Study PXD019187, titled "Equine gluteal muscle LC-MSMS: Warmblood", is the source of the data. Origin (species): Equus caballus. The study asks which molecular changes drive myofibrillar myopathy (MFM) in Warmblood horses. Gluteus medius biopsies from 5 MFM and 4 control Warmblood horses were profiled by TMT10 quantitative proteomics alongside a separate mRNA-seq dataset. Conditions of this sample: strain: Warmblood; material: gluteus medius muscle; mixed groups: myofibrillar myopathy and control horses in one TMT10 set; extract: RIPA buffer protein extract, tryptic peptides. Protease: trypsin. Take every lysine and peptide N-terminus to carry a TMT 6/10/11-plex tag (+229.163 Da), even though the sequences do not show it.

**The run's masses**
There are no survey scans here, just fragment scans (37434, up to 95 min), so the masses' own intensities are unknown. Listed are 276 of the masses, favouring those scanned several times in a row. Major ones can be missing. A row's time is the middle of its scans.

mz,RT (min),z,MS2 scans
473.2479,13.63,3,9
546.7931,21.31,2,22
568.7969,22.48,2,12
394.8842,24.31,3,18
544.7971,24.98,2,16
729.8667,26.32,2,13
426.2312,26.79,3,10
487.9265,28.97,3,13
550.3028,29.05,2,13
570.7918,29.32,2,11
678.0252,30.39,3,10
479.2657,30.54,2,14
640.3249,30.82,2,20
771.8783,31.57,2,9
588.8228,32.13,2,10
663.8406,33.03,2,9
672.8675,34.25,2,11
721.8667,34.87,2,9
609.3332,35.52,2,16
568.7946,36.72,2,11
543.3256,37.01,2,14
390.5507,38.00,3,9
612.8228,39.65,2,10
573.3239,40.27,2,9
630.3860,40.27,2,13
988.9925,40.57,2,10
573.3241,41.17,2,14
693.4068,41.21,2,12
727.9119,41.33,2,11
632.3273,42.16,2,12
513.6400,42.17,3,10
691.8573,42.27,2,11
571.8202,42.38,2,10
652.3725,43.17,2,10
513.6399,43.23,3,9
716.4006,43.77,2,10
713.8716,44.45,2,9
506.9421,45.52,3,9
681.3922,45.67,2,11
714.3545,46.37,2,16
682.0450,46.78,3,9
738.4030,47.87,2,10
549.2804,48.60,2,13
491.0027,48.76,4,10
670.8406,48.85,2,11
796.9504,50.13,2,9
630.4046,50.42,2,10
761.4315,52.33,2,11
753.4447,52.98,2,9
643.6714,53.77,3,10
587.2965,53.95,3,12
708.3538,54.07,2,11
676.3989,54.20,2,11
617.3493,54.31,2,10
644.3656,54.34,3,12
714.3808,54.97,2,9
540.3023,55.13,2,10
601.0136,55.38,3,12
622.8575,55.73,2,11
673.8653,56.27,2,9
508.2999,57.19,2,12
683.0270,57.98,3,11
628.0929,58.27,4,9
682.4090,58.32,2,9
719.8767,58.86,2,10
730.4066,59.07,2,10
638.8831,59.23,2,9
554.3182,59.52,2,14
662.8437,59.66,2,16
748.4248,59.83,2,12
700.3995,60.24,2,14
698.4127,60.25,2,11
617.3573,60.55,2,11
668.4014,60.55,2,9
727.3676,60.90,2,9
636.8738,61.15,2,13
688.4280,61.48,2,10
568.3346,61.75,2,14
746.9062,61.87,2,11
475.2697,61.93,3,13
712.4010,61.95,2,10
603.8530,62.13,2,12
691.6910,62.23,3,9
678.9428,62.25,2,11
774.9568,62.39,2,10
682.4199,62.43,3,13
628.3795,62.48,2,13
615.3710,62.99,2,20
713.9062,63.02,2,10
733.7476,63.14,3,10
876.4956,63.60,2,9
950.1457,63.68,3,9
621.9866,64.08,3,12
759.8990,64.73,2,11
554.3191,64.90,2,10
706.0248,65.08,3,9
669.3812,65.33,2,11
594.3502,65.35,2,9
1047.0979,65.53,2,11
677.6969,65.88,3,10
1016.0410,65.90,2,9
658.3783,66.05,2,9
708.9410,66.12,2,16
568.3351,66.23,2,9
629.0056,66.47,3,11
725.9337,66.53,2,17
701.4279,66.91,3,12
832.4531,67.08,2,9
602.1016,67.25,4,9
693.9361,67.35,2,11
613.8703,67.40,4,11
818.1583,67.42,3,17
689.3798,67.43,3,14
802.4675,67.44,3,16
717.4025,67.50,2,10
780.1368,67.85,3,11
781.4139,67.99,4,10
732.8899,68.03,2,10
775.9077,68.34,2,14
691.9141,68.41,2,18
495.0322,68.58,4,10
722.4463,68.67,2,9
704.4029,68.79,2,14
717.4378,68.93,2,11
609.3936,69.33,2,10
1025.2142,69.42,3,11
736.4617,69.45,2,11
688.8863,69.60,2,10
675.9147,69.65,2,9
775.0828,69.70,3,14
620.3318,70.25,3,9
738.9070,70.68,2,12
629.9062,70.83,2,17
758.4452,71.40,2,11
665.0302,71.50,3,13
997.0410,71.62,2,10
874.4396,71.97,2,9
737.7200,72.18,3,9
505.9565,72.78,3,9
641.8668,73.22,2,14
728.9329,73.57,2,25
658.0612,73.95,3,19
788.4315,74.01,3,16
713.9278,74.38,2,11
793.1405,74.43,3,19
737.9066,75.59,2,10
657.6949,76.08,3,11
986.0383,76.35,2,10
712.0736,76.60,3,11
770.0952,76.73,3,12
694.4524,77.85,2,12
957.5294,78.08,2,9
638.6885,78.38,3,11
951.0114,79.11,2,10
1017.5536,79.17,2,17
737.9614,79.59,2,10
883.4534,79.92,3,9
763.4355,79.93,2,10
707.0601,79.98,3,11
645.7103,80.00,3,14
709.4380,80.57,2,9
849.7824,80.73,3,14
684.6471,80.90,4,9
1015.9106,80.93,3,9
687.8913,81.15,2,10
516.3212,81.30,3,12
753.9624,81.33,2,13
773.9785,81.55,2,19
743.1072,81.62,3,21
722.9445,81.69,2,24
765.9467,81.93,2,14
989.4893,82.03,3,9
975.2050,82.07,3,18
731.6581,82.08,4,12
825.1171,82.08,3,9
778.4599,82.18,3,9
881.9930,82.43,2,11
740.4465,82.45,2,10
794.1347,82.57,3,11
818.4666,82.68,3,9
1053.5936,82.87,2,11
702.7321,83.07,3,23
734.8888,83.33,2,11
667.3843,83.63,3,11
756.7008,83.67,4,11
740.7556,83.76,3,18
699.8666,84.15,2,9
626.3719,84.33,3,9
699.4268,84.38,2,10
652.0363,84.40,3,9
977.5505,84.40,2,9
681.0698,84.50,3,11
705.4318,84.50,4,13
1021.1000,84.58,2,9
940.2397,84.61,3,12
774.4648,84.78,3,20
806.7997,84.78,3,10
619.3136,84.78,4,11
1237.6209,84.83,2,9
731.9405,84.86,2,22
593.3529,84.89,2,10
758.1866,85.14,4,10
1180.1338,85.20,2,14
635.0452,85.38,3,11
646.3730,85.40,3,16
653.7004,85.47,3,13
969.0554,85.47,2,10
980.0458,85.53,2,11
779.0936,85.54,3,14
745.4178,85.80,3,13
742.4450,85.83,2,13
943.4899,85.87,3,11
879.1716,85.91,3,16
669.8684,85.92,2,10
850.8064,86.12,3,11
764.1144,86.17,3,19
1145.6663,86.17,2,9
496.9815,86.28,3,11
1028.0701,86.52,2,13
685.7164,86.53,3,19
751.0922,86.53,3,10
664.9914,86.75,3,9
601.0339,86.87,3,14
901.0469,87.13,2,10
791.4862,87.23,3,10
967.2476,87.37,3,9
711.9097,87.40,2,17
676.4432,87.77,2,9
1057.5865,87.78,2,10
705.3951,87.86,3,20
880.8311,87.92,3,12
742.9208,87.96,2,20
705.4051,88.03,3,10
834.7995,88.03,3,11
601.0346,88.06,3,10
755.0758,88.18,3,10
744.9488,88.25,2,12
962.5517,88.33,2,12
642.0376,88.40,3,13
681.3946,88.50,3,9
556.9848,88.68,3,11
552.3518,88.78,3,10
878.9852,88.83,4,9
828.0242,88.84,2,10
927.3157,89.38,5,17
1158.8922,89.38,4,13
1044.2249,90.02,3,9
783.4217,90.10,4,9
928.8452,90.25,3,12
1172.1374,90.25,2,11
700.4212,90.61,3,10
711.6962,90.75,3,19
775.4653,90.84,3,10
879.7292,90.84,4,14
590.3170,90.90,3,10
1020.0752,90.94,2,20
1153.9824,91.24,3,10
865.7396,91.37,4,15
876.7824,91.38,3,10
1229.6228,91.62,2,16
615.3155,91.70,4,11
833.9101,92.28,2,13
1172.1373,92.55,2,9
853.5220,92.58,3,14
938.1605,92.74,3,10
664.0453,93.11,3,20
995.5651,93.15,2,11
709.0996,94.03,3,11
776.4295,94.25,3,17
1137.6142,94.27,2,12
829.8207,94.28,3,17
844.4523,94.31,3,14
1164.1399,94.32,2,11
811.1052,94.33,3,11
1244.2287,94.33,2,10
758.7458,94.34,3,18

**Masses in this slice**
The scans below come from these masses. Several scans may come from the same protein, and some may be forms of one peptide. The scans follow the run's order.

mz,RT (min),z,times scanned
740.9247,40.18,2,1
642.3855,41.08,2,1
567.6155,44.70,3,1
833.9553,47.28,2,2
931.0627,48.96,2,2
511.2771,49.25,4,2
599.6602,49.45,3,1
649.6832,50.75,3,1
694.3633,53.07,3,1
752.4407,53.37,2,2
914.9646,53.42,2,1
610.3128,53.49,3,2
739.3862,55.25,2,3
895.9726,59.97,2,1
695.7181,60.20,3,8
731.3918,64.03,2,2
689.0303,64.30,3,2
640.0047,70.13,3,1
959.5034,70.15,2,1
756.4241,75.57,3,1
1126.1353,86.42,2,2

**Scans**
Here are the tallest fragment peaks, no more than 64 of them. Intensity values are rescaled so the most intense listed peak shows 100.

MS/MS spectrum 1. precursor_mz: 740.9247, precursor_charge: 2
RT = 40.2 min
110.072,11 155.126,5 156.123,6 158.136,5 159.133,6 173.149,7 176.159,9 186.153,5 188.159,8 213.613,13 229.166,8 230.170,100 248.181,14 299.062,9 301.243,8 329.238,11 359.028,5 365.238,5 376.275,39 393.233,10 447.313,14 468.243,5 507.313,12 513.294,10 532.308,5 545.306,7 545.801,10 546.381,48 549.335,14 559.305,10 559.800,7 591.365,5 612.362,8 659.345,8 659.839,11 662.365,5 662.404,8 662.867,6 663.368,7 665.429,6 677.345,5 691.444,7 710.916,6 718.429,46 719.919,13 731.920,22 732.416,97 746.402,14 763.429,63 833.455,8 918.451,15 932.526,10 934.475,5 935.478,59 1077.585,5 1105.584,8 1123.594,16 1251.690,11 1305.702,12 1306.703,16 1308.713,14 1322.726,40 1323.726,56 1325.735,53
Identified fragments: 230.170 = intact tag | 365.238 = a1 | 376.275 = y1 | 393.233 = b1 | 447.313 = y2 | 468.243 = b6^2 | 532.308 = b2-NH3 | 546.381 = y3 | 549.335 = b2 | 718.429 = y5 | 731.920 = precursor-H2O^2 | 732.416 = precursor-NH3^2 | 746.402 = b4-NH3 | 763.429 = b4 | 833.455 = y6 | 918.451 = b6-NH3 | 932.526 = y7 | 935.478 = b6 | 1077.585 = a8 | 1105.584 = b8
Putative peptide: YRVDGDVAK
Conf.: very high
From: Nebulin (NEB, F6U1P4)

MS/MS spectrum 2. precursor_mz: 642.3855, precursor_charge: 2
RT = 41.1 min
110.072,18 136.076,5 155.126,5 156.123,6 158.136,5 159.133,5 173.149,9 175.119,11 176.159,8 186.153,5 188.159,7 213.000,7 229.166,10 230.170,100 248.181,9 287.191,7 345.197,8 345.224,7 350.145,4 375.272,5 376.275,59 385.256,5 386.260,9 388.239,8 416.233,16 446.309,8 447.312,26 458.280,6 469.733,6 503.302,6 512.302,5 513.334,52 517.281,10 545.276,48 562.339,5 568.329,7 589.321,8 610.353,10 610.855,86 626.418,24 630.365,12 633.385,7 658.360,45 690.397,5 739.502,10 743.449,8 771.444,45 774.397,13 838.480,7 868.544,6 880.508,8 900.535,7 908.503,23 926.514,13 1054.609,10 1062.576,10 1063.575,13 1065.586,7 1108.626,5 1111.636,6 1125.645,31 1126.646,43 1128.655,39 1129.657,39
Identified fragments: 110.072 = Imm-H | 230.170 = intact tag | 287.191 = b1 | 376.275 = y1 | 388.239 = a2 | 416.233 = b2 | 513.334 = y2 | 517.281 = a3 | 545.276 = b3 | 626.418 = y3 | 630.365 = a4 | 633.385 = precursor-H2O^2 | 658.360 = b4 | 739.502 = y4 | 743.449 = a5 | 771.444 = b5 | 868.544 = y5 | 880.508 = a6 | 908.503 = b6
Putative peptide: GEEILHK
Conf.: very high
From: Nebulin (NEB, F6U1P4)

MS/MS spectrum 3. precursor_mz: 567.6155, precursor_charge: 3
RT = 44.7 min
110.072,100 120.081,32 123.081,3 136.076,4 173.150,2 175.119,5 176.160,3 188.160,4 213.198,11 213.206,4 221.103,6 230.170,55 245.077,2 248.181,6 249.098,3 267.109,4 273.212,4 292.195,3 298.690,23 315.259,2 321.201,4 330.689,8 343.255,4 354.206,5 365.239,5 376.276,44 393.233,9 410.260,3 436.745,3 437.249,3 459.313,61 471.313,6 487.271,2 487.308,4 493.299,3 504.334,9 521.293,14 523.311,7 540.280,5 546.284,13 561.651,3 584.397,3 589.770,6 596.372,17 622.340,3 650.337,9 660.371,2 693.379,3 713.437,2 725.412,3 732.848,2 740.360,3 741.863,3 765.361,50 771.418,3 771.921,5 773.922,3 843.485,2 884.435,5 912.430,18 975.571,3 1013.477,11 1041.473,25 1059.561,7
Identified fragments: 110.072 = Imm-H | 120.081 = Imm-F | 136.076 = Imm-Y | 230.170 = intact tag | 245.077 = ED internal | 249.098 = EH-H2O internal | 267.109 = EH internal | 298.690 = y3-CH4SO^2 | 330.689 = y3^2 | 365.239 = a1 | 376.276 = y1 | 393.233 = b1 | 459.313 = y2-CH4SO | 493.299 = a2 | 521.293 = b2 | 523.311 = y2 | 546.284 = precursor-CH4SO^3 | 589.770 = b7^2 | 596.372 = y3-CH4SO | 622.340 = a3 | 650.337 = b3 | 660.371 = y3 | 725.412 = y4-CH4SO | 765.361 = b4 | 884.435 = a5 | 912.430 = b5 | 1013.477 = a6 | 1041.473 = b6
Putative peptide: YQEDFEHM(ox)K
Conf.: very high
From: Nebulin (NEB, F6U1P4)

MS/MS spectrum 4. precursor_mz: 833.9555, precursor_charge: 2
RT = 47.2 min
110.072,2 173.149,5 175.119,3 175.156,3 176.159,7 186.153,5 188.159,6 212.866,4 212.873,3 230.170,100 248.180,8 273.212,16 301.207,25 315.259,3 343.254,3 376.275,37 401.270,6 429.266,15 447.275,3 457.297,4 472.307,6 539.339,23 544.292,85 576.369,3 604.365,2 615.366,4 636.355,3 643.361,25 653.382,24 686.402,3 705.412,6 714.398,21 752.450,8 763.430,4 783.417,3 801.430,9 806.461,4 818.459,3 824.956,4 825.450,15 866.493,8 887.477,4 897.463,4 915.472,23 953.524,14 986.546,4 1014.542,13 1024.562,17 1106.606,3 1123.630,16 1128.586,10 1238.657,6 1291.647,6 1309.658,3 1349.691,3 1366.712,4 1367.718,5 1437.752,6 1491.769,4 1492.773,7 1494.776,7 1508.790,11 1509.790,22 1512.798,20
Identified fragments: 230.170 = intact tag | 273.212 = a1 | 301.207 = b1 | 376.275 = y1 | 401.270 = a2 | 429.266 = b2 | 539.339 = y2 | 544.292 = b3 | 615.366 = a4 | 636.355 = y3-NH3 | 643.361 = b4 | 653.382 = y3 | 686.402 = a5 | 714.398 = b5 | 752.450 = y4 | 783.417 = b6-H2O | 801.430 = b6 | 824.956 = precursor-H2O^2 | 825.450 = precursor-NH3^2 | 866.493 = y5 | 887.477 = a7 | 897.463 = b7-H2O | 915.472 = b7 | 953.524 = y6 | 986.546 = a8 | 1014.542 = b8 | 1024.562 = y7 | 1106.606 = y8-NH3 | 1123.630 = y8 | 1128.586 = b9 | 1238.657 = y9 | 1291.647 = b10 | 1349.691 = y10-NH3 | 1366.712 = y10 | 1367.718 = y10 iso1
Putative peptide: AQDVASNVNYK
Conf.: very high
From: Nebulin (NEB, F6U1P4)

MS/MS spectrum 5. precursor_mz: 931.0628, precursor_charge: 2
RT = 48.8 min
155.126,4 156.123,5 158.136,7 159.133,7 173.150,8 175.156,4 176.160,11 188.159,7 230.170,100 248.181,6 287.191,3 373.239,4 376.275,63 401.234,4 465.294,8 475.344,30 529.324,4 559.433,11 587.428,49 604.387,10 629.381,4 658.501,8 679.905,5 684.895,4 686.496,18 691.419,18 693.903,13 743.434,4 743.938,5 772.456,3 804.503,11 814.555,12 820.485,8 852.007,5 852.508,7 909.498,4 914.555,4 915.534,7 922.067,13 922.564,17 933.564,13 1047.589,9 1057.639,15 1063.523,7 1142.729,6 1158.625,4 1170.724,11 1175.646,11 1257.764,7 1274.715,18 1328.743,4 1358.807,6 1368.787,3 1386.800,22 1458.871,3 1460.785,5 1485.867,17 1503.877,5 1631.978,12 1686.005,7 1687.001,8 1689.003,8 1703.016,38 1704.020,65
Identified fragments: 230.170 = intact tag | 376.275 = y1 | 475.344 = y2 | 529.324 = b5^2 | 559.433 = a1 | 587.428 = b1 | 604.387 = y3 | 629.381 = b7^2 | 658.501 = a2 | 684.895 = b8-H2O^2 | 686.496 = b2 | 691.419 = y4 | 693.903 = b8^2 | 743.434 = b9^2 | 743.938 = b9^2 iso1 | 804.503 = y5 | 814.555 = b3 | 914.555 = y6-H2O | 915.534 = y6-NH3 | 922.067 = precursor-H2O^2 | 922.564 = precursor-NH3^2 | 1047.589 = y7 | 1057.639 = b5 | 1142.729 = a6 | 1158.625 = y8-NH3 | 1170.724 = b6 | 1175.646 = y8 | 1257.764 = b7 | 1274.715 = y9 | 1358.807 = a8 | 1368.787 = b8-H2O | 1386.800 = b8 | 1485.867 = b9
Putative peptide: KVQDQLSEVK
Conf.: very high
From: Nebulin (NEB, F6U1P4)

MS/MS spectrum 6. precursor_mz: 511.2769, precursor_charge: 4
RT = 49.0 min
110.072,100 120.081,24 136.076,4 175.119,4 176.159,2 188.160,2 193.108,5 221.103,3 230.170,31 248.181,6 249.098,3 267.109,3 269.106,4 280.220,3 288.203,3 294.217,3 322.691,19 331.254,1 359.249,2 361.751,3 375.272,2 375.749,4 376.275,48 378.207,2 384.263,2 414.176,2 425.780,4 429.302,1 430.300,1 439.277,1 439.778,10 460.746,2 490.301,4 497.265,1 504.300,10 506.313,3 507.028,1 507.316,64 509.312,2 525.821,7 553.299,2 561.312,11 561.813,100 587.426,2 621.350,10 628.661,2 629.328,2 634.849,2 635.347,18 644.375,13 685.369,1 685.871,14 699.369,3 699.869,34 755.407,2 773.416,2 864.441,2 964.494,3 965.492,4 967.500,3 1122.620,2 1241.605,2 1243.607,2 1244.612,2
Identified fragments: 110.072 = Imm-H | 120.081 = Imm-F | 136.076 = Imm-Y | 230.170 = intact tag | 249.098 = EH-H2O internal | 267.109 = EH internal | 269.106 = HM internal | 294.217 = b1^2 | 322.691 = y3^2 | 359.249 = y1-NH3 | 375.749 = b2^2 | 376.275 = y1 | 378.207 = y4-H2O^2 | 414.176 = FEH internal | 439.778 = b3^2 | 460.746 = y5^2 | 504.300 = b4^2 | 507.028 = precursor-NH3^4 | 507.316 = y2 | 553.299 = b5-NH3^2 | 561.813 = b5^2 | 587.426 = b1 | 635.347 = b6^2 | 644.375 = y3 | 699.869 = b7^2 | 755.407 = y4-H2O | 773.416 = y4 | 1122.620 = b5
Putative peptide: KYQEDFEHMK
Conf.: very high
From: Nebulin (NEB, F6U1P4)

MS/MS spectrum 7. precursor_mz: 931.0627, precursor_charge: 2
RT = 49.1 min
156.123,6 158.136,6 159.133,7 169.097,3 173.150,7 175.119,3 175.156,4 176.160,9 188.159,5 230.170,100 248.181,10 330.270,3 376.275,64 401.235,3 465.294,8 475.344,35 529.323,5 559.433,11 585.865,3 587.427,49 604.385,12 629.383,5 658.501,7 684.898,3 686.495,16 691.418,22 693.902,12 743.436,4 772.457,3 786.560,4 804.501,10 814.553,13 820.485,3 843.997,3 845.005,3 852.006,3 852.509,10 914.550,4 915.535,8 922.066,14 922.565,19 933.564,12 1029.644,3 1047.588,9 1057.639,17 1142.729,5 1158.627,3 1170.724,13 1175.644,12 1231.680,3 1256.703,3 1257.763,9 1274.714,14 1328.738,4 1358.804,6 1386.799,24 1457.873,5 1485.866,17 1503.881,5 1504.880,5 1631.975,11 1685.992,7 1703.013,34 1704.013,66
Same precursor as scan 5 and at about the same time. Shared peaks include scan 5's y1, y2, y3, y4, y5, y7, y8 and y9.
Identified fragments: 230.170 = intact tag | 376.275 = y1 | 475.344 = y2 | 529.323 = b5^2 | 559.433 = a1 | 585.865 = b6^2 | 587.427 = b1 | 604.385 = y3 | 629.383 = b7^2 | 658.501 = a2 | 684.898 = b8-H2O^2 | 686.495 = b2 | 691.418 = y4 | 693.902 = b8^2 | 743.436 = b9^2 | 786.560 = a3 | 804.501 = y5 | 814.553 = b3 | 914.550 = y6-H2O | 915.535 = y6-NH3 | 922.066 = precursor-H2O^2 | 922.565 = precursor-NH3^2 | 1029.644 = a5 | 1047.588 = y7 | 1057.639 = b5 | 1142.729 = a6 | 1158.627 = y8-NH3 | 1170.724 = b6 | 1175.644 = y8 | 1256.703 = y9-H2O | 1257.763 = b7 | 1274.714 = y9 | 1358.804 = a8 | 1386.799 = b8 | 1457.873 = a9 | 1485.866 = b9
Putative peptide: KVQDQLSEVK
Conf.: very high
From: Nebulin (NEB, F6U1P4)

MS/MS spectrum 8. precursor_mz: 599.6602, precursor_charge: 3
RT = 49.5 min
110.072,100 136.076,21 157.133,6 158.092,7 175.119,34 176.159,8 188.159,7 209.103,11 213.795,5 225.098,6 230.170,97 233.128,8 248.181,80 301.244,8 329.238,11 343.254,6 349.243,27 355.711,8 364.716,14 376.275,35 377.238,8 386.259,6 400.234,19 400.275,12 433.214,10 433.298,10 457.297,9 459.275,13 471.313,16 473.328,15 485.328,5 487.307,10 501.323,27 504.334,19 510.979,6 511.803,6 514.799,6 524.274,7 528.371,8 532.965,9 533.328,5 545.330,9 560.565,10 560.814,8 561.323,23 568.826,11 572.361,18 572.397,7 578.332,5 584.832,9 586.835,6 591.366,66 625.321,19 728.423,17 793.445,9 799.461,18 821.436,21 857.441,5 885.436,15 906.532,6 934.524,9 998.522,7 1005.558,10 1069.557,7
Identified fragments: 110.072 = Imm-H | 136.076 = Imm-Y | 209.103 = AH internal | 225.098 = HS internal | 230.170 = intact tag | 349.243 = a1 | 355.711 = y4-H2O^2 | 364.716 = y4^2 | 376.275 = y1 | 377.238 = b1 | 400.234 = y5^2 | 487.307 = y2-NH3 | 504.334 = y2 | 524.274 = b2 | 561.323 = b3-CH4SO | 578.332 = precursor-CH4SO^3 | 586.835 = y8^2 | 591.366 = y3 | 625.321 = b3 | 728.423 = y4 | 799.461 = y5 | 821.436 = b5-CH4SO | 857.441 = a5 | 885.436 = b5 | 934.524 = b6-CH4SO | 998.522 = b6 | 1005.558 = b7-CH4SO | 1069.557 = b7
Putative peptide: FM(ox)TPYIAHSQK
Conf.: very high
From: Nebulin (NEB, F6U1P4)

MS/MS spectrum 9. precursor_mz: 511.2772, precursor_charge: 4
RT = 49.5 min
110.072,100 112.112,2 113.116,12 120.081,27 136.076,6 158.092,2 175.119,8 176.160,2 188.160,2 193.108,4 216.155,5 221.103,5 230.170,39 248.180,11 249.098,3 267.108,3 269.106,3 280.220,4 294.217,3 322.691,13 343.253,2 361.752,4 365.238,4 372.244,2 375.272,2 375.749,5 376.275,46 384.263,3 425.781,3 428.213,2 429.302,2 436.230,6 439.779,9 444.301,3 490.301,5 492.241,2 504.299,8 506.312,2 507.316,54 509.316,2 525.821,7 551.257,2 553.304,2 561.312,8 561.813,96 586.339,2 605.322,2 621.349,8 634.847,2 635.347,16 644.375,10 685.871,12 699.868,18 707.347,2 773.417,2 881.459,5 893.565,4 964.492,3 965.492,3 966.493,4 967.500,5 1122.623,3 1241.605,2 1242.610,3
Same precursor as scan 6 and at about the same time. Shared peaks include scan 6's b5^2, b6^2, b7^2, y1, y2, y3, y3^2 and y4.
Identified fragments: 110.072 = Imm-H | 120.081 = Imm-F | 136.076 = Imm-Y | 230.170 = intact tag | 249.098 = EH-H2O internal | 267.108 = EH internal | 269.106 = HM internal | 294.217 = b1^2 | 322.691 = y3^2 | 375.749 = b2^2 | 376.275 = y1 | 439.779 = b3^2 | 504.299 = b4^2 | 507.316 = y2 | 553.304 = b5-NH3^2 | 561.813 = b5^2 | 635.347 = b6^2 | 644.375 = y3 | 699.868 = b7^2 | 773.417 = y4 | 1122.623 = b5
Putative peptide: KYQEDFEHMK
Conf.: very high
From: Nebulin (NEB, F6U1P4)

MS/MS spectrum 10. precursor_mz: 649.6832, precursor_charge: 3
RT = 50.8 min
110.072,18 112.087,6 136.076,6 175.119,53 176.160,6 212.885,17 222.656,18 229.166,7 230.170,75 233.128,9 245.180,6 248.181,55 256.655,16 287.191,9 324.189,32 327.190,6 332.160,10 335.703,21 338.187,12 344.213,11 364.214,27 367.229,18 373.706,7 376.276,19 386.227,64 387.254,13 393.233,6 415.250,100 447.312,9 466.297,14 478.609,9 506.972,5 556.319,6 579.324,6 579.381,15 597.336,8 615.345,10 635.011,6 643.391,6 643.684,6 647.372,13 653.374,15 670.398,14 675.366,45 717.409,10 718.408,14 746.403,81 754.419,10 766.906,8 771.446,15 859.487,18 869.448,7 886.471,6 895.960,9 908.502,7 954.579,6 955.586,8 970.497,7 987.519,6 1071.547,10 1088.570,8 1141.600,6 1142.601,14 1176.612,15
Identified fragments: 112.087 = Imm-R-NH3 | 136.076 = Imm-Y | 175.119 = y1 | 222.656 = y3^2 | 230.170 = intact tag | 287.191 = b1 | 327.190 = y5-NH3^2 | 332.160 = PYA internal | 335.703 = y5^2 | 386.227 = y6^2 | 387.254 = a2 | 415.250 = b2 | 556.319 = y4-NH3 | 643.684 = precursor-H2O^3 | 647.372 = a4 | 653.374 = y5-NH3 | 670.398 = y5 | 675.366 = b4 | 718.408 = a5 | 746.403 = b5 | 754.419 = y6-NH3 | 766.906 = y13^2 | 771.446 = y6 | 859.487 = b6 | 869.448 = y7-NH3 | 886.471 = y7 | 970.497 = y8-NH3 | 987.519 = y8 | 1071.547 = y9-NH3 | 1088.570 = y9 | 1176.612 = b9
Putative peptide: GQPYAITTDTPELRR
Conf.: very high
From: Nebulin (NEB, F6U1P4)

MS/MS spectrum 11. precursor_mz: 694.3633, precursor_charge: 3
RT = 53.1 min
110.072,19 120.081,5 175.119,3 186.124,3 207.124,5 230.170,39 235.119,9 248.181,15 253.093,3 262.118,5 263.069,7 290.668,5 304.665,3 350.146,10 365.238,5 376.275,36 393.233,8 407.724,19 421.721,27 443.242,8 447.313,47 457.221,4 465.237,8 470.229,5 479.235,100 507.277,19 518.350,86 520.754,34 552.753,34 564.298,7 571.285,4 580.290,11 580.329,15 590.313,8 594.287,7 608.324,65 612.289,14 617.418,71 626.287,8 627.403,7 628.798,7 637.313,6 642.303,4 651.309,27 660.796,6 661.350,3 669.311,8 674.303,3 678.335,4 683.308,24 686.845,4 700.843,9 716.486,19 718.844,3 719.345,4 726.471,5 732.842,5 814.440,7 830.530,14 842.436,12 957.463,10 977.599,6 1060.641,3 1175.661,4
Identified fragments: 110.072 = Imm-H | 120.081 = Imm-F | 207.124 = PH-CO internal | 230.170 = intact tag | 235.119 = PH internal | 253.093 = HD internal | 262.118 = FN internal | 263.069 = DM(ox) internal | 350.146 = PHD internal | 365.238 = a1 | 376.275 = y1 | 393.233 = b1 | 421.721 = b5^2 | 447.313 = y2 | 470.229 = b6-H2O^2 | 479.235 = b6^2 | 507.277 = b2 | 518.350 = y3 | 552.753 = b7^2 | 580.329 = a3 | 590.313 = b3-H2O | 608.324 = b3 | 617.418 = y4 | 626.287 = b8^2 | 674.303 = b9-H2O^2 | 683.308 = b9^2 | 716.486 = y5 | 732.842 = b10^2 | 814.440 = a5 | 830.530 = y6 | 842.436 = b5 | 957.463 = b6 | 977.599 = y7 | 1060.641 = y8-CH4SO | 1175.661 = y9-CH4SO
Putative peptide: YNTPHDM(ox)FNVVAAK
Conf.: very high
From: Nebulin (NEB, F6U1P4)

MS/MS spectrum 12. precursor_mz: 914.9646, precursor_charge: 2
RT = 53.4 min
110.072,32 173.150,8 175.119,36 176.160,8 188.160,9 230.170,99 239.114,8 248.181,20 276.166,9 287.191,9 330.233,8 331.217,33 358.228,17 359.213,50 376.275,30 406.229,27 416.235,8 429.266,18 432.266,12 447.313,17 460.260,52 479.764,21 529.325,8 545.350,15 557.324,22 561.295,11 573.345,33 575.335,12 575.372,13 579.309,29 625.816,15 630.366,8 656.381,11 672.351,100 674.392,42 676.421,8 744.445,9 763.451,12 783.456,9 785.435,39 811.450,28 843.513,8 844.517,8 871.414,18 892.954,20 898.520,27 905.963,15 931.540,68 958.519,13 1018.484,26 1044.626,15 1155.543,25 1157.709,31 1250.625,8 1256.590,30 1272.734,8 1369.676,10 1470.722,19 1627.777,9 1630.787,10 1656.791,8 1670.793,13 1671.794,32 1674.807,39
Identified fragments: 110.072 = Imm-H | 175.119 = y1 | 230.170 = intact tag | 239.114 = TH internal | 276.166 = y2 | 331.217 = a1 | 359.213 = b1 | 432.266 = a2 | 460.260 = b2 | 479.764 = b6^2 | 545.350 = a3 | 561.295 = b7^2 | 573.345 = b3 | 579.309 = y5 | 625.816 = b8^2 | 656.381 = b4-H2O | 674.392 = b4 | 783.456 = a5 | 811.450 = b5 | 871.414 = y7 | 905.963 = precursor-H2O^2 | 958.519 = b6 | 1018.484 = y8 | 1155.543 = y9 | 1250.625 = b8 | 1256.590 = y10 | 1369.676 = y11 | 1470.722 = y12
Putative peptide: ETITHFYETTTTR
Conf.: very high
From: Nebulin (NEB, F6U1P4)

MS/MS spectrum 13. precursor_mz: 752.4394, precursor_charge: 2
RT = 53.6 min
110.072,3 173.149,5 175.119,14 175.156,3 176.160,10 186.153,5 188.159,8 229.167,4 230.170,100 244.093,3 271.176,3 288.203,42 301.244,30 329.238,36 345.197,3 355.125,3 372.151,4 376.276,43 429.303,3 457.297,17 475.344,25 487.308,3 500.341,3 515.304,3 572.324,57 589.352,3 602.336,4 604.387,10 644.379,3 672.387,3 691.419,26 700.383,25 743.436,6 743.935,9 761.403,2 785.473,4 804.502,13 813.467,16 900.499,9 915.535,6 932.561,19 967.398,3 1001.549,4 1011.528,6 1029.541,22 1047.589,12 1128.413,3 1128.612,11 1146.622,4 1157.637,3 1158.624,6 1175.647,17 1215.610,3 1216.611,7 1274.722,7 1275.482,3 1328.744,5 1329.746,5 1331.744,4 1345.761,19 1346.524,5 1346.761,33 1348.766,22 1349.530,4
Against scan 7, the neutral mass is about 357.25 Da lighter. Shared peaks include scan 7's y1, y2, y3, y4, y5, y7 and y8. Moved by the same mass: that scan's b3 to 457.297 (b2 here), b5 to 700.383 (b4 here), b6 to 813.467 (b5 here), b7 to 900.499 (b6 here), b8 to 1029.541 (b7 here).
Identified fragments: 230.170 = intact tag | 244.093 = QD internal | 301.244 = a1 | 329.238 = b1 | 372.151 = QDQ internal | 376.276 = y1 | 429.303 = a2 | 457.297 = b2 | 475.344 = y2 | 572.324 = b3 | 604.387 = y3 | 672.387 = a4 | 691.419 = y4 | 700.383 = b4 | 743.436 = precursor-H2O^2 | 743.935 = precursor-NH3^2 | 785.473 = a5 | 804.502 = y5 | 813.467 = b5 | 900.499 = b6 | 915.535 = y6-NH3 | 932.561 = y6 | 1001.549 = a7 | 1011.528 = b7-H2O | 1029.541 = b7 | 1047.589 = y7 | 1128.612 = b8 | 1157.637 = y8-H2O | 1158.624 = y8-NH3 | 1175.647 = y8
Putative peptide: VQDQLSEVK
Conf.: very high
From: Nebulin (NEB, F6U1P4)

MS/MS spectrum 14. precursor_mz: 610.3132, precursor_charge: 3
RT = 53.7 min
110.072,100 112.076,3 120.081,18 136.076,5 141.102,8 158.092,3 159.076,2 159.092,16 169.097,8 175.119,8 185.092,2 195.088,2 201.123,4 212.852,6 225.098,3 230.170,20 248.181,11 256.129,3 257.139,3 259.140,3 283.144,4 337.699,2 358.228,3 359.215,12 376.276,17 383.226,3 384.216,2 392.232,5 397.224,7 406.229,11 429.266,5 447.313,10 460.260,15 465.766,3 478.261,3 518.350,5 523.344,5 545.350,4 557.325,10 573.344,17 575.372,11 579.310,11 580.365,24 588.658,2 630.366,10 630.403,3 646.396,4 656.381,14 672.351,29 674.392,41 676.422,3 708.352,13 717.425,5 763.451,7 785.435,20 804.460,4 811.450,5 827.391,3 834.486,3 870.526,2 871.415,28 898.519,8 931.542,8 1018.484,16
Same neutral mass as scan 12, at another charge and at about the same time. The peaks in common include scan 12's b2, b3, b4, b5, y1, y5, y7 and y8.
Identified fragments: 110.072 = Imm-H | 120.081 = Imm-F | 136.076 = Imm-Y | 158.092 = y1-NH3 | 175.119 = y1 | 230.170 = intact tag | 259.140 = y2-NH3 | 359.215 = b1 | 397.224 = b5-H2O^2 | 406.229 = b5^2 | 460.260 = b2 | 478.261 = y4 | 545.350 = a3 | 573.344 = b3 | 579.310 = y5 | 646.396 = a4 | 656.381 = b4-H2O | 674.392 = b4 | 708.352 = y6 | 811.450 = b5 | 871.415 = y7 | 1018.484 = y8
Putative peptide: ETITHFYETTTTR
Conf.: very high
From: Nebulin (NEB, F6U1P4)

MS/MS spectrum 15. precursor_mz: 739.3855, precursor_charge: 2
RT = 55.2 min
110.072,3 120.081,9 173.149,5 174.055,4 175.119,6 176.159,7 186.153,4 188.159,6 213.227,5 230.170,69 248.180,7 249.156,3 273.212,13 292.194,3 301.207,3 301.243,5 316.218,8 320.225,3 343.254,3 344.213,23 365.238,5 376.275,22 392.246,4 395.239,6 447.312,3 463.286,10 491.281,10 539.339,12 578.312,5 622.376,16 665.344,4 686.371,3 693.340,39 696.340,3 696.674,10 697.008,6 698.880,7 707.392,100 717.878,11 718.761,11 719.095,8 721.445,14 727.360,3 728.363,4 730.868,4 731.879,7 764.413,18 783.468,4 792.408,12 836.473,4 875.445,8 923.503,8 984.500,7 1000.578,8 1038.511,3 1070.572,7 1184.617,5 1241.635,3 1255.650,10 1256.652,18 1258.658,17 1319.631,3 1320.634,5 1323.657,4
Identified fragments: 120.081 = Imm-F | 230.170 = intact tag | 316.218 = a1 | 344.213 = b1 | 376.275 = y1 | 463.286 = a2 | 491.281 = b2 | 539.339 = y2 | 578.312 = b3 | 622.376 = y3-CH4SO | 665.344 = a4 | 686.371 = y3 | 693.340 = b4 | 707.392 = precursor-CH4SO^2 | 721.445 = y4-CH4SO | 764.413 = a5 | 792.408 = b5 | 836.473 = y5-CH4SO | 875.445 = b6-CH4SO | 923.503 = y6-CH4SO | 1038.511 = b7-CH4SO | 1070.572 = y7-CH4SO
Putative peptide: NFSDVM(ox)YK
Conf.: very high
From: Nebulin (NEB, F6U1P4)

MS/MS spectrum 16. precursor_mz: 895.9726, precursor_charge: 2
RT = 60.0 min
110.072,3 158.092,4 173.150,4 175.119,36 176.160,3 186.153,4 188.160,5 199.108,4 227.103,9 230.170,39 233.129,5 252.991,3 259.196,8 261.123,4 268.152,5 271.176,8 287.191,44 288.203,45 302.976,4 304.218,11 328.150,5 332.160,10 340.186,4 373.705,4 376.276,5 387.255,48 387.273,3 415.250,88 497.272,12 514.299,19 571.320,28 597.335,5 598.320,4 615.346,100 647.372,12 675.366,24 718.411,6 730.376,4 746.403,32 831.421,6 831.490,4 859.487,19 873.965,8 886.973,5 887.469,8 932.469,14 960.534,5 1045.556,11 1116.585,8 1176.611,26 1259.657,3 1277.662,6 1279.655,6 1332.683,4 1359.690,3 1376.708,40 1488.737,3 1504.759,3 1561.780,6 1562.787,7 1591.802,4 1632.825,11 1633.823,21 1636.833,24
Against scan 10, the neutral mass is about 156.10 Da lighter. The peaks in common include that scan's b1, b2, b4, b5, b6, b9 and y1. Moved by the same mass: scan 10's y5 to 514.299 (y4 here), y6 to 615.346 (y5 here), y7 to 730.376 (y6 here), y8 to 831.421 (y7 here), y9 to 932.469 (y8 here).
Identified fragments: 158.092 = y1-NH3 | 175.119 = y1 | 199.108 = TP internal | 227.103 = PE internal | 230.170 = intact tag | 233.129 = PY-CO internal | 259.196 = a1 | 261.123 = PY internal | 271.176 = y2-NH3 | 287.191 = b1 | 288.203 = y2 | 328.150 = TPE internal | 332.160 = PYA internal | 340.186 = PEL internal | 387.255 = a2 | 415.250 = b2 | 497.272 = y4-NH3 | 514.299 = y4 | 597.335 = y5-H2O | 598.320 = y5-NH3 | 615.346 = y5 | 647.372 = a4 | 675.366 = b4 | 718.411 = a5 | 730.376 = y6 | 746.403 = b5 | 831.421 = y7 | 831.490 = a6 | 859.487 = b6 | 886.973 = precursor-H2O^2 | 887.469 = precursor-NH3^2 | 932.469 = y8 | 960.534 = b7 | 1045.556 = y9 | 1116.585 = y10 | 1176.611 = b9 | 1259.657 = b10-H2O | 1277.662 = b10 | 1279.655 = y11 | 1359.690 = y12-NH3 | 1376.708 = y12 | 1504.759 = y13
Putative peptide: GQPYAITTDTPELR
Conf.: very high
From: Nebulin (NEB, F6U1P4)

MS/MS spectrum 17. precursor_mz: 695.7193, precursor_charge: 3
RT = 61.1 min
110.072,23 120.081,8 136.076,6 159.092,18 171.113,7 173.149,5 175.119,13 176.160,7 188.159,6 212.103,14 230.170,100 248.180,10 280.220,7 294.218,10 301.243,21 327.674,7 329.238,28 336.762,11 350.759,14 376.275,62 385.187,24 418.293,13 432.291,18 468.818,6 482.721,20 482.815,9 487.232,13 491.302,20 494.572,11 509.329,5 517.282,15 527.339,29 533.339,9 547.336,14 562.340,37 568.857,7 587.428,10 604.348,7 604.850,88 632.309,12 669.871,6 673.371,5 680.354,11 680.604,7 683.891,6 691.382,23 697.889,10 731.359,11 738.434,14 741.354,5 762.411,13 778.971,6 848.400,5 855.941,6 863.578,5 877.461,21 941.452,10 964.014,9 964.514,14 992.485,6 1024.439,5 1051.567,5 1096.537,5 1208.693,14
Identified fragments: 136.076 = Imm-Y | 159.092 = Imm-W | 230.170 = intact tag | 294.218 = b1^2 | 350.759 = b2^2 | 376.275 = y1 | 432.291 = b3^2 | 482.815 = b4^2 | 491.302 = y2 | 547.336 = b5^2 | 562.340 = y3 | 587.428 = b1 | 604.850 = b6^2 | 673.371 = y4-H2O | 691.382 = y4 | 697.889 = b7^2 | 741.354 = y10-NH3^2 | 762.411 = b8^2 | 863.578 = b3 | 877.461 = y5 | 992.485 = y6 | 1208.693 = b6
Putative peptide: KLYTEDWEADK
Conf.: very high
From: Nebulin (NEB, F6U1P4)

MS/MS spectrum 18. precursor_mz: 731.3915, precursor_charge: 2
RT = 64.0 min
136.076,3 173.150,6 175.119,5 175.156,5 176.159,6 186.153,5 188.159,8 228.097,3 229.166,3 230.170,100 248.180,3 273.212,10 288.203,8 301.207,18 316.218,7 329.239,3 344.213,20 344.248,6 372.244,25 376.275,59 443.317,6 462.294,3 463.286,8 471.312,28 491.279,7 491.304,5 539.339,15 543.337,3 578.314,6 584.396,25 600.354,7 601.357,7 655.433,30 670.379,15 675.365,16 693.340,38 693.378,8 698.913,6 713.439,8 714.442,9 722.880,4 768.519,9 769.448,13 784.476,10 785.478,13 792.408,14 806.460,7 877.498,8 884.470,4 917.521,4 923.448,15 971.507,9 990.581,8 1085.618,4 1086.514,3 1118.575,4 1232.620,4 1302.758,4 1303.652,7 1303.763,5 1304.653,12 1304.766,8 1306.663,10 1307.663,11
Compared with scan 15, this peptide measures about 15.99 Da lighter. Recurring here: that scan's b1, b2, b3, b4, b5, y1 and y2. Moved by the same mass: that scan's y3 to 670.379.
Identified fragments: 136.076 = Imm-Y | 230.170 = intact tag | 316.218 = a1 | 344.213 = b1 | 376.275 = y1 | 463.286 = a2 | 491.279 = b2 | 539.339 = y2 | 578.314 = b3 | 670.379 = y3 | 693.340 = b4 | 722.880 = precursor-NH3^2 | 769.448 = y4 | 792.408 = b5 | 884.470 = y5 | 923.448 = b6 | 971.507 = y6 | 1086.514 = b7 | 1118.575 = y7
Putative peptide: NFSDVMYK
Conf.: very high
From: Nebulin (NEB, F6U1P4)

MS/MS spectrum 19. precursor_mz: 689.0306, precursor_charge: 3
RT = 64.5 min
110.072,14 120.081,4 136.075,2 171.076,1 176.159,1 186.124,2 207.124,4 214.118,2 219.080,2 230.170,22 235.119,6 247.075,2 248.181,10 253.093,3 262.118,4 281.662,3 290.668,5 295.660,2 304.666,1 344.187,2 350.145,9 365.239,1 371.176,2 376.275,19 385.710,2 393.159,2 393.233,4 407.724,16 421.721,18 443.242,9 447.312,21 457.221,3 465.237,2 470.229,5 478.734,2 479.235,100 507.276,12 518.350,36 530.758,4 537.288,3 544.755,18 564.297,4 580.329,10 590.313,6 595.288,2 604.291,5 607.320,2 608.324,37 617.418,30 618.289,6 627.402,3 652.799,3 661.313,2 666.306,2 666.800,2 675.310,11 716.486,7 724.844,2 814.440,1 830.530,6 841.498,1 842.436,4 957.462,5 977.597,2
Relative to scan 11, this peptide measures about 16.00 Da lighter. Shared peaks include scan 11's b6^2, y1, y2, y3, y4, y5, y6 and y7. Shifted by that mass, divided by the ion's charge: scan 11's b7^2 to 544.755, b8^2 to 618.289, b9^2 to 675.310, b10^2 to 724.844.
Identified fragments: 110.072 = Imm-H | 120.081 = Imm-F | 136.075 = Imm-Y | 186.124 = NV-CO internal | 207.124 = PH-CO internal | 214.118 = NV internal | 219.080 = DM-CO internal | 230.170 = intact tag | 235.119 = PH internal | 247.075 = DM internal | 253.093 = HD internal | 262.118 = FN internal | 350.145 = PHD internal | 365.239 = a1 | 376.275 = y1 | 393.159 = MFN internal | 393.233 = b1 | 421.721 = b5^2 | 447.312 = y2 | 470.229 = b6-H2O^2 | 479.235 = b6^2 | 507.276 = b2 | 518.350 = y3 | 544.755 = b7^2 | 580.329 = a3 | 590.313 = b3-H2O | 608.324 = b3 | 617.418 = y4 | 618.289 = b8^2 | 666.306 = b9-H2O^2 | 666.800 = b9-NH3^2 | 675.310 = b9^2 | 716.486 = y5 | 724.844 = b10^2 | 814.440 = a5 | 830.530 = y6 | 842.436 = b5 | 957.462 = b6 | 977.597 = y7
Putative peptide: YNTPHDMFNVVAAK
Conf.: very high
From: Nebulin (NEB, F6U1P4)

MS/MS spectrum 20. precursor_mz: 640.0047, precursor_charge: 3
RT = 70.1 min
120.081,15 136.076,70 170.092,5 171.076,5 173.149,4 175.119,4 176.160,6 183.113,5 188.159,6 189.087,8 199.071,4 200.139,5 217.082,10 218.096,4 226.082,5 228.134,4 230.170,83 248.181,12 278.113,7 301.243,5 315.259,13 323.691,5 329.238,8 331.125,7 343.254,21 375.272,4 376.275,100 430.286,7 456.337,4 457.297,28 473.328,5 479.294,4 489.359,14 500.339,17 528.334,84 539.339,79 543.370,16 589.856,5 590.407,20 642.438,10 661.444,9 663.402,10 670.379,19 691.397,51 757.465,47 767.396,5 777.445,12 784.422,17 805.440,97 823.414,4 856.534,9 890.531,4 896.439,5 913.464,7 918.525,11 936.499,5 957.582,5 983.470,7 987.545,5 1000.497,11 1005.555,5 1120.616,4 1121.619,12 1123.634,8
Identified fragments: 136.076 = Imm-Y | 189.087 = SE-CO internal | 199.071 = SE-H2O internal | 200.139 = NI-CO internal | 217.082 = SE internal | 228.134 = NI internal | 230.170 = intact tag | 278.113 = YN internal | 315.259 = a1 | 331.125 = SEN internal | 343.254 = b1 | 376.275 = y1 | 457.297 = b2 | 500.339 = a3 | 528.334 = b3 | 539.339 = y2 | 663.402 = a4 | 670.379 = y3 | 691.397 = b4 | 767.396 = y4-NH3 | 777.445 = a5 | 784.422 = y4 | 805.440 = b5 | 890.531 = a6 | 896.439 = y5-NH3 | 913.464 = y5 | 918.525 = b6 | 983.470 = y6-NH3 | 987.545 = b7-H2O | 1000.497 = y6 | 1005.555 = b7
Putative peptide: LNAYNISENMYK
Conf.: very high
From: Nebulin (NEB, F6U1P4)
Apparently also in the isolation window: VTLVDVTSNTATIK, charge 3, m/z 640.71; its peaks: 430.286 = b2 | 489.359 = y2 | 543.370 = b3 | 590.407 = y3 | 642.438 = b4 | 661.444 = y4 | 757.465 = b5 | 856.534 = b6 | 957.582 = b7

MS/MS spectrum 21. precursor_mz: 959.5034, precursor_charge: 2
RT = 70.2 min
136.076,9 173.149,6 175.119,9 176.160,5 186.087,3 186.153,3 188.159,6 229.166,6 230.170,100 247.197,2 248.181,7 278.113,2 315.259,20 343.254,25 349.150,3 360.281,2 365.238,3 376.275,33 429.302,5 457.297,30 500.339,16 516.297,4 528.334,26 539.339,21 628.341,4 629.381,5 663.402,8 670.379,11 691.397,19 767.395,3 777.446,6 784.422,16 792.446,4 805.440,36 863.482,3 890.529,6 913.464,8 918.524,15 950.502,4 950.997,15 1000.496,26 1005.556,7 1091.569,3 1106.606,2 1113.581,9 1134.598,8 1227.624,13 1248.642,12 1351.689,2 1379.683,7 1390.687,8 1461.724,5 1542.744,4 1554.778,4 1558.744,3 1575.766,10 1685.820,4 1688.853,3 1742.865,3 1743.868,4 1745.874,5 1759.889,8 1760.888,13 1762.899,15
Same neutral mass as scan 20, in a different charge state and at about the same time. Shared peaks include that scan's b6, b7, y1, y2, y3, y4, y5 and y6.
Identified fragments: 136.076 = Imm-Y | 186.087 = NA internal | 230.170 = intact tag | 278.113 = YN internal | 315.259 = a1 | 343.254 = b1 | 349.150 = NAY internal | 376.275 = y1 | 429.302 = a2 | 457.297 = b2 | 500.339 = a3 | 528.334 = b3 | 539.339 = y2 | 663.402 = a4 | 670.379 = y3 | 691.397 = b4 | 767.395 = y4-NH3 | 777.446 = a5 | 784.422 = y4 | 805.440 = b5 | 890.529 = a6 | 913.464 = y5 | 918.524 = b6 | 950.502 = precursor-H2O^2 | 950.997 = precursor-NH3^2 | 1000.496 = y6 | 1005.556 = b7 | 1106.606 = a8 | 1113.581 = y7 | 1134.598 = b8 | 1227.624 = y8 | 1248.642 = b9 | 1351.689 = a10 | 1379.683 = b10 | 1390.687 = y9 | 1461.724 = y10 | 1542.744 = b11 | 1558.744 = y11-NH3 | 1575.766 = y11
Putative peptide: LNAYNISENMYK
Conf.: very high
From: Nebulin (NEB, F6U1P4)

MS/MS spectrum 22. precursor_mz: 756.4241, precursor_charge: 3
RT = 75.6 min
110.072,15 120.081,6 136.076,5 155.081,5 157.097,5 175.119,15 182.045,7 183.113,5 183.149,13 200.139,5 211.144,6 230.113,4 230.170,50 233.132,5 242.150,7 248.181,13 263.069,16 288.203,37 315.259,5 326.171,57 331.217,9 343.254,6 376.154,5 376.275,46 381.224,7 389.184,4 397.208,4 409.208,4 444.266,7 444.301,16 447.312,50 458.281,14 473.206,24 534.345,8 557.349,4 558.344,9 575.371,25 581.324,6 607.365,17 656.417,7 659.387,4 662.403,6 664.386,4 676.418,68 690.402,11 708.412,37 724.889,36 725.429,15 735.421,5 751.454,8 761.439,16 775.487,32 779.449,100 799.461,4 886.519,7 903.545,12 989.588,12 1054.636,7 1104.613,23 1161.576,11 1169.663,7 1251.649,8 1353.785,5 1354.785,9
Identified fragments: 136.076 = Imm-Y | 183.149 = PL-CO internal | 211.144 = PL internal | 230.113 = TQ internal | 230.170 = intact tag | 242.150 = LQ internal | 263.069 = DM(ox) internal | 326.171 = PLD internal | 331.217 = b1 | 376.154 = LDM(ox) internal | 376.275 = y1 | 389.184 = M(ox)LQ internal | 397.208 = APLD internal | 444.301 = b2 | 447.312 = y2 | 473.206 = PLDM(ox) internal | 558.344 = y3-NH3 | 575.371 = y3 | 607.365 = b3 | 659.387 = y4-NH3 | 676.418 = y4 | 690.402 = b4-H2O | 708.412 = b4 | 751.454 = a5 | 761.439 = b5-H2O | 775.487 = y5 | 779.449 = b5 | 886.519 = y6-NH3 | 903.545 = y6 | 989.588 = b7 | 1104.613 = b8 | 1251.649 = b9
Putative peptide: TIYTAPLDM(ox)LQVTQAK
Conf.: very high
From: Nebulin (NEB, F6U1P4)

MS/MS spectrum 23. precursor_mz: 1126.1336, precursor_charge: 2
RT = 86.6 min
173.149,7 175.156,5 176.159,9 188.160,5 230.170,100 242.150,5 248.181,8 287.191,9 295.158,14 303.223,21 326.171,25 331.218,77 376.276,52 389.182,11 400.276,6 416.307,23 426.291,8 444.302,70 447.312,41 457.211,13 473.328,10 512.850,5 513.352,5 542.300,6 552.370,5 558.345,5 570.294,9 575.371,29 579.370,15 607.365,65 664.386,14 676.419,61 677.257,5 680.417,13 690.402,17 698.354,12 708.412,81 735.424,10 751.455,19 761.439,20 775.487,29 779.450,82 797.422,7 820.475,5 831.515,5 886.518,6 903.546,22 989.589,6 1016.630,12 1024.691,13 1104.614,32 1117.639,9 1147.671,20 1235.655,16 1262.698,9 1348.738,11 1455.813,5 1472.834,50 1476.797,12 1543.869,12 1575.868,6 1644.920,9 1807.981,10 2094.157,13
Relative to scan 22, this peptide measures about 16.00 Da lighter. Shared peaks include that scan's b7, b8, y1, y2, y3, y4, y5 and y6. Shifted by that mass: that scan's b9 to 1235.655.
Identified fragments: 230.170 = intact tag | 242.150 = LQ internal | 303.223 = a1 | 326.171 = PLD internal | 331.218 = b1 | 376.276 = y1 | 416.307 = a2 | 426.291 = b2-H2O | 444.302 = b2 | 447.312 = y2 | 457.211 = PLDM internal | 558.345 = y3-NH3 | 570.294 = PLDML internal | 575.371 = y3 | 579.370 = a3 | 607.365 = b3 | 676.419 = y4 | 680.417 = a4 | 690.402 = b4-H2O | 698.354 = PLDMLQ internal | 708.412 = b4 | 751.455 = a5 | 761.439 = b5-H2O | 775.487 = y5 | 779.450 = b5 | 886.518 = y6-NH3 | 903.546 = y6 | 989.589 = b7 | 1016.630 = y7 | 1104.614 = b8 | 1117.639 = precursor-NH3^2 | 1147.671 = y8 | 1235.655 = b9 | 1262.698 = y9 | 1348.738 = b10 | 1455.813 = y11-NH3 | 1472.834 = y11 | 1476.797 = b11 | 1543.869 = y12 | 1575.868 = b12 | 1644.920 = y13 | 1807.981 = y14
Putative peptide: TIYTAPLDMLQVTQAK
Conf.: very high
From: Nebulin (NEB, F6U1P4)

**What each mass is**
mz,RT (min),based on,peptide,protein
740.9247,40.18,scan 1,YRVDGDVAK,NEB
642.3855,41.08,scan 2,GEEILHK,NEB
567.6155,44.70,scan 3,YQEDFEHM(ox)K,NEB
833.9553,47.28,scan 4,AQDVASNVNYK,NEB
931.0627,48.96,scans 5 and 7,KVQDQLSEVK,NEB
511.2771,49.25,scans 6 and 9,KYQEDFEHMK,NEB
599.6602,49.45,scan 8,FM(ox)TPYIAHSQK,NEB
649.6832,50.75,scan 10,GQPYAITTDTPELRR,NEB
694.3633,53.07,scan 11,YNTPHDM(ox)FNVVAAK,NEB
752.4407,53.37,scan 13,VQDQLSEVK,NEB
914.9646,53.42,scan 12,ETITHFYETTTTR,NEB
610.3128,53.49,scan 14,ETITHFYETTTTR,NEB
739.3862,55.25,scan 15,NFSDVM(ox)YK,NEB
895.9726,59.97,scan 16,GQPYAITTDTPELR,NEB
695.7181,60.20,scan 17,KLYTEDWEADK,NEB
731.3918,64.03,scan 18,NFSDVMYK,NEB
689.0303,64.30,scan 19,YNTPHDMFNVVAAK,NEB
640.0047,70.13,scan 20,LNAYNISENMYK,NEB
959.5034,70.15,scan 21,LNAYNISENMYK,NEB
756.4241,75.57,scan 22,TIYTAPLDM(ox)LQVTQAK,NEB
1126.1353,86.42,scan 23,TIYTAPLDMLQVTQAK,NEB

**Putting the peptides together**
- Scans 1, 2, 3, 4, 5, 6, 7, 8, 9, 10, 11, 12, 13, 14, 15, 16, 17, 18, 19, 20, 21, 22 and 23: 16 peptides of Nebulin (NEB, F6U1P4). These scans cover residues 26-38, 77-87, 106-120, 123-141, 201-211, 307-316, 834-841, 887-902, 1017-1023, 1038-1049, 1133-1146 and 1148-1158 of its 8067 residues.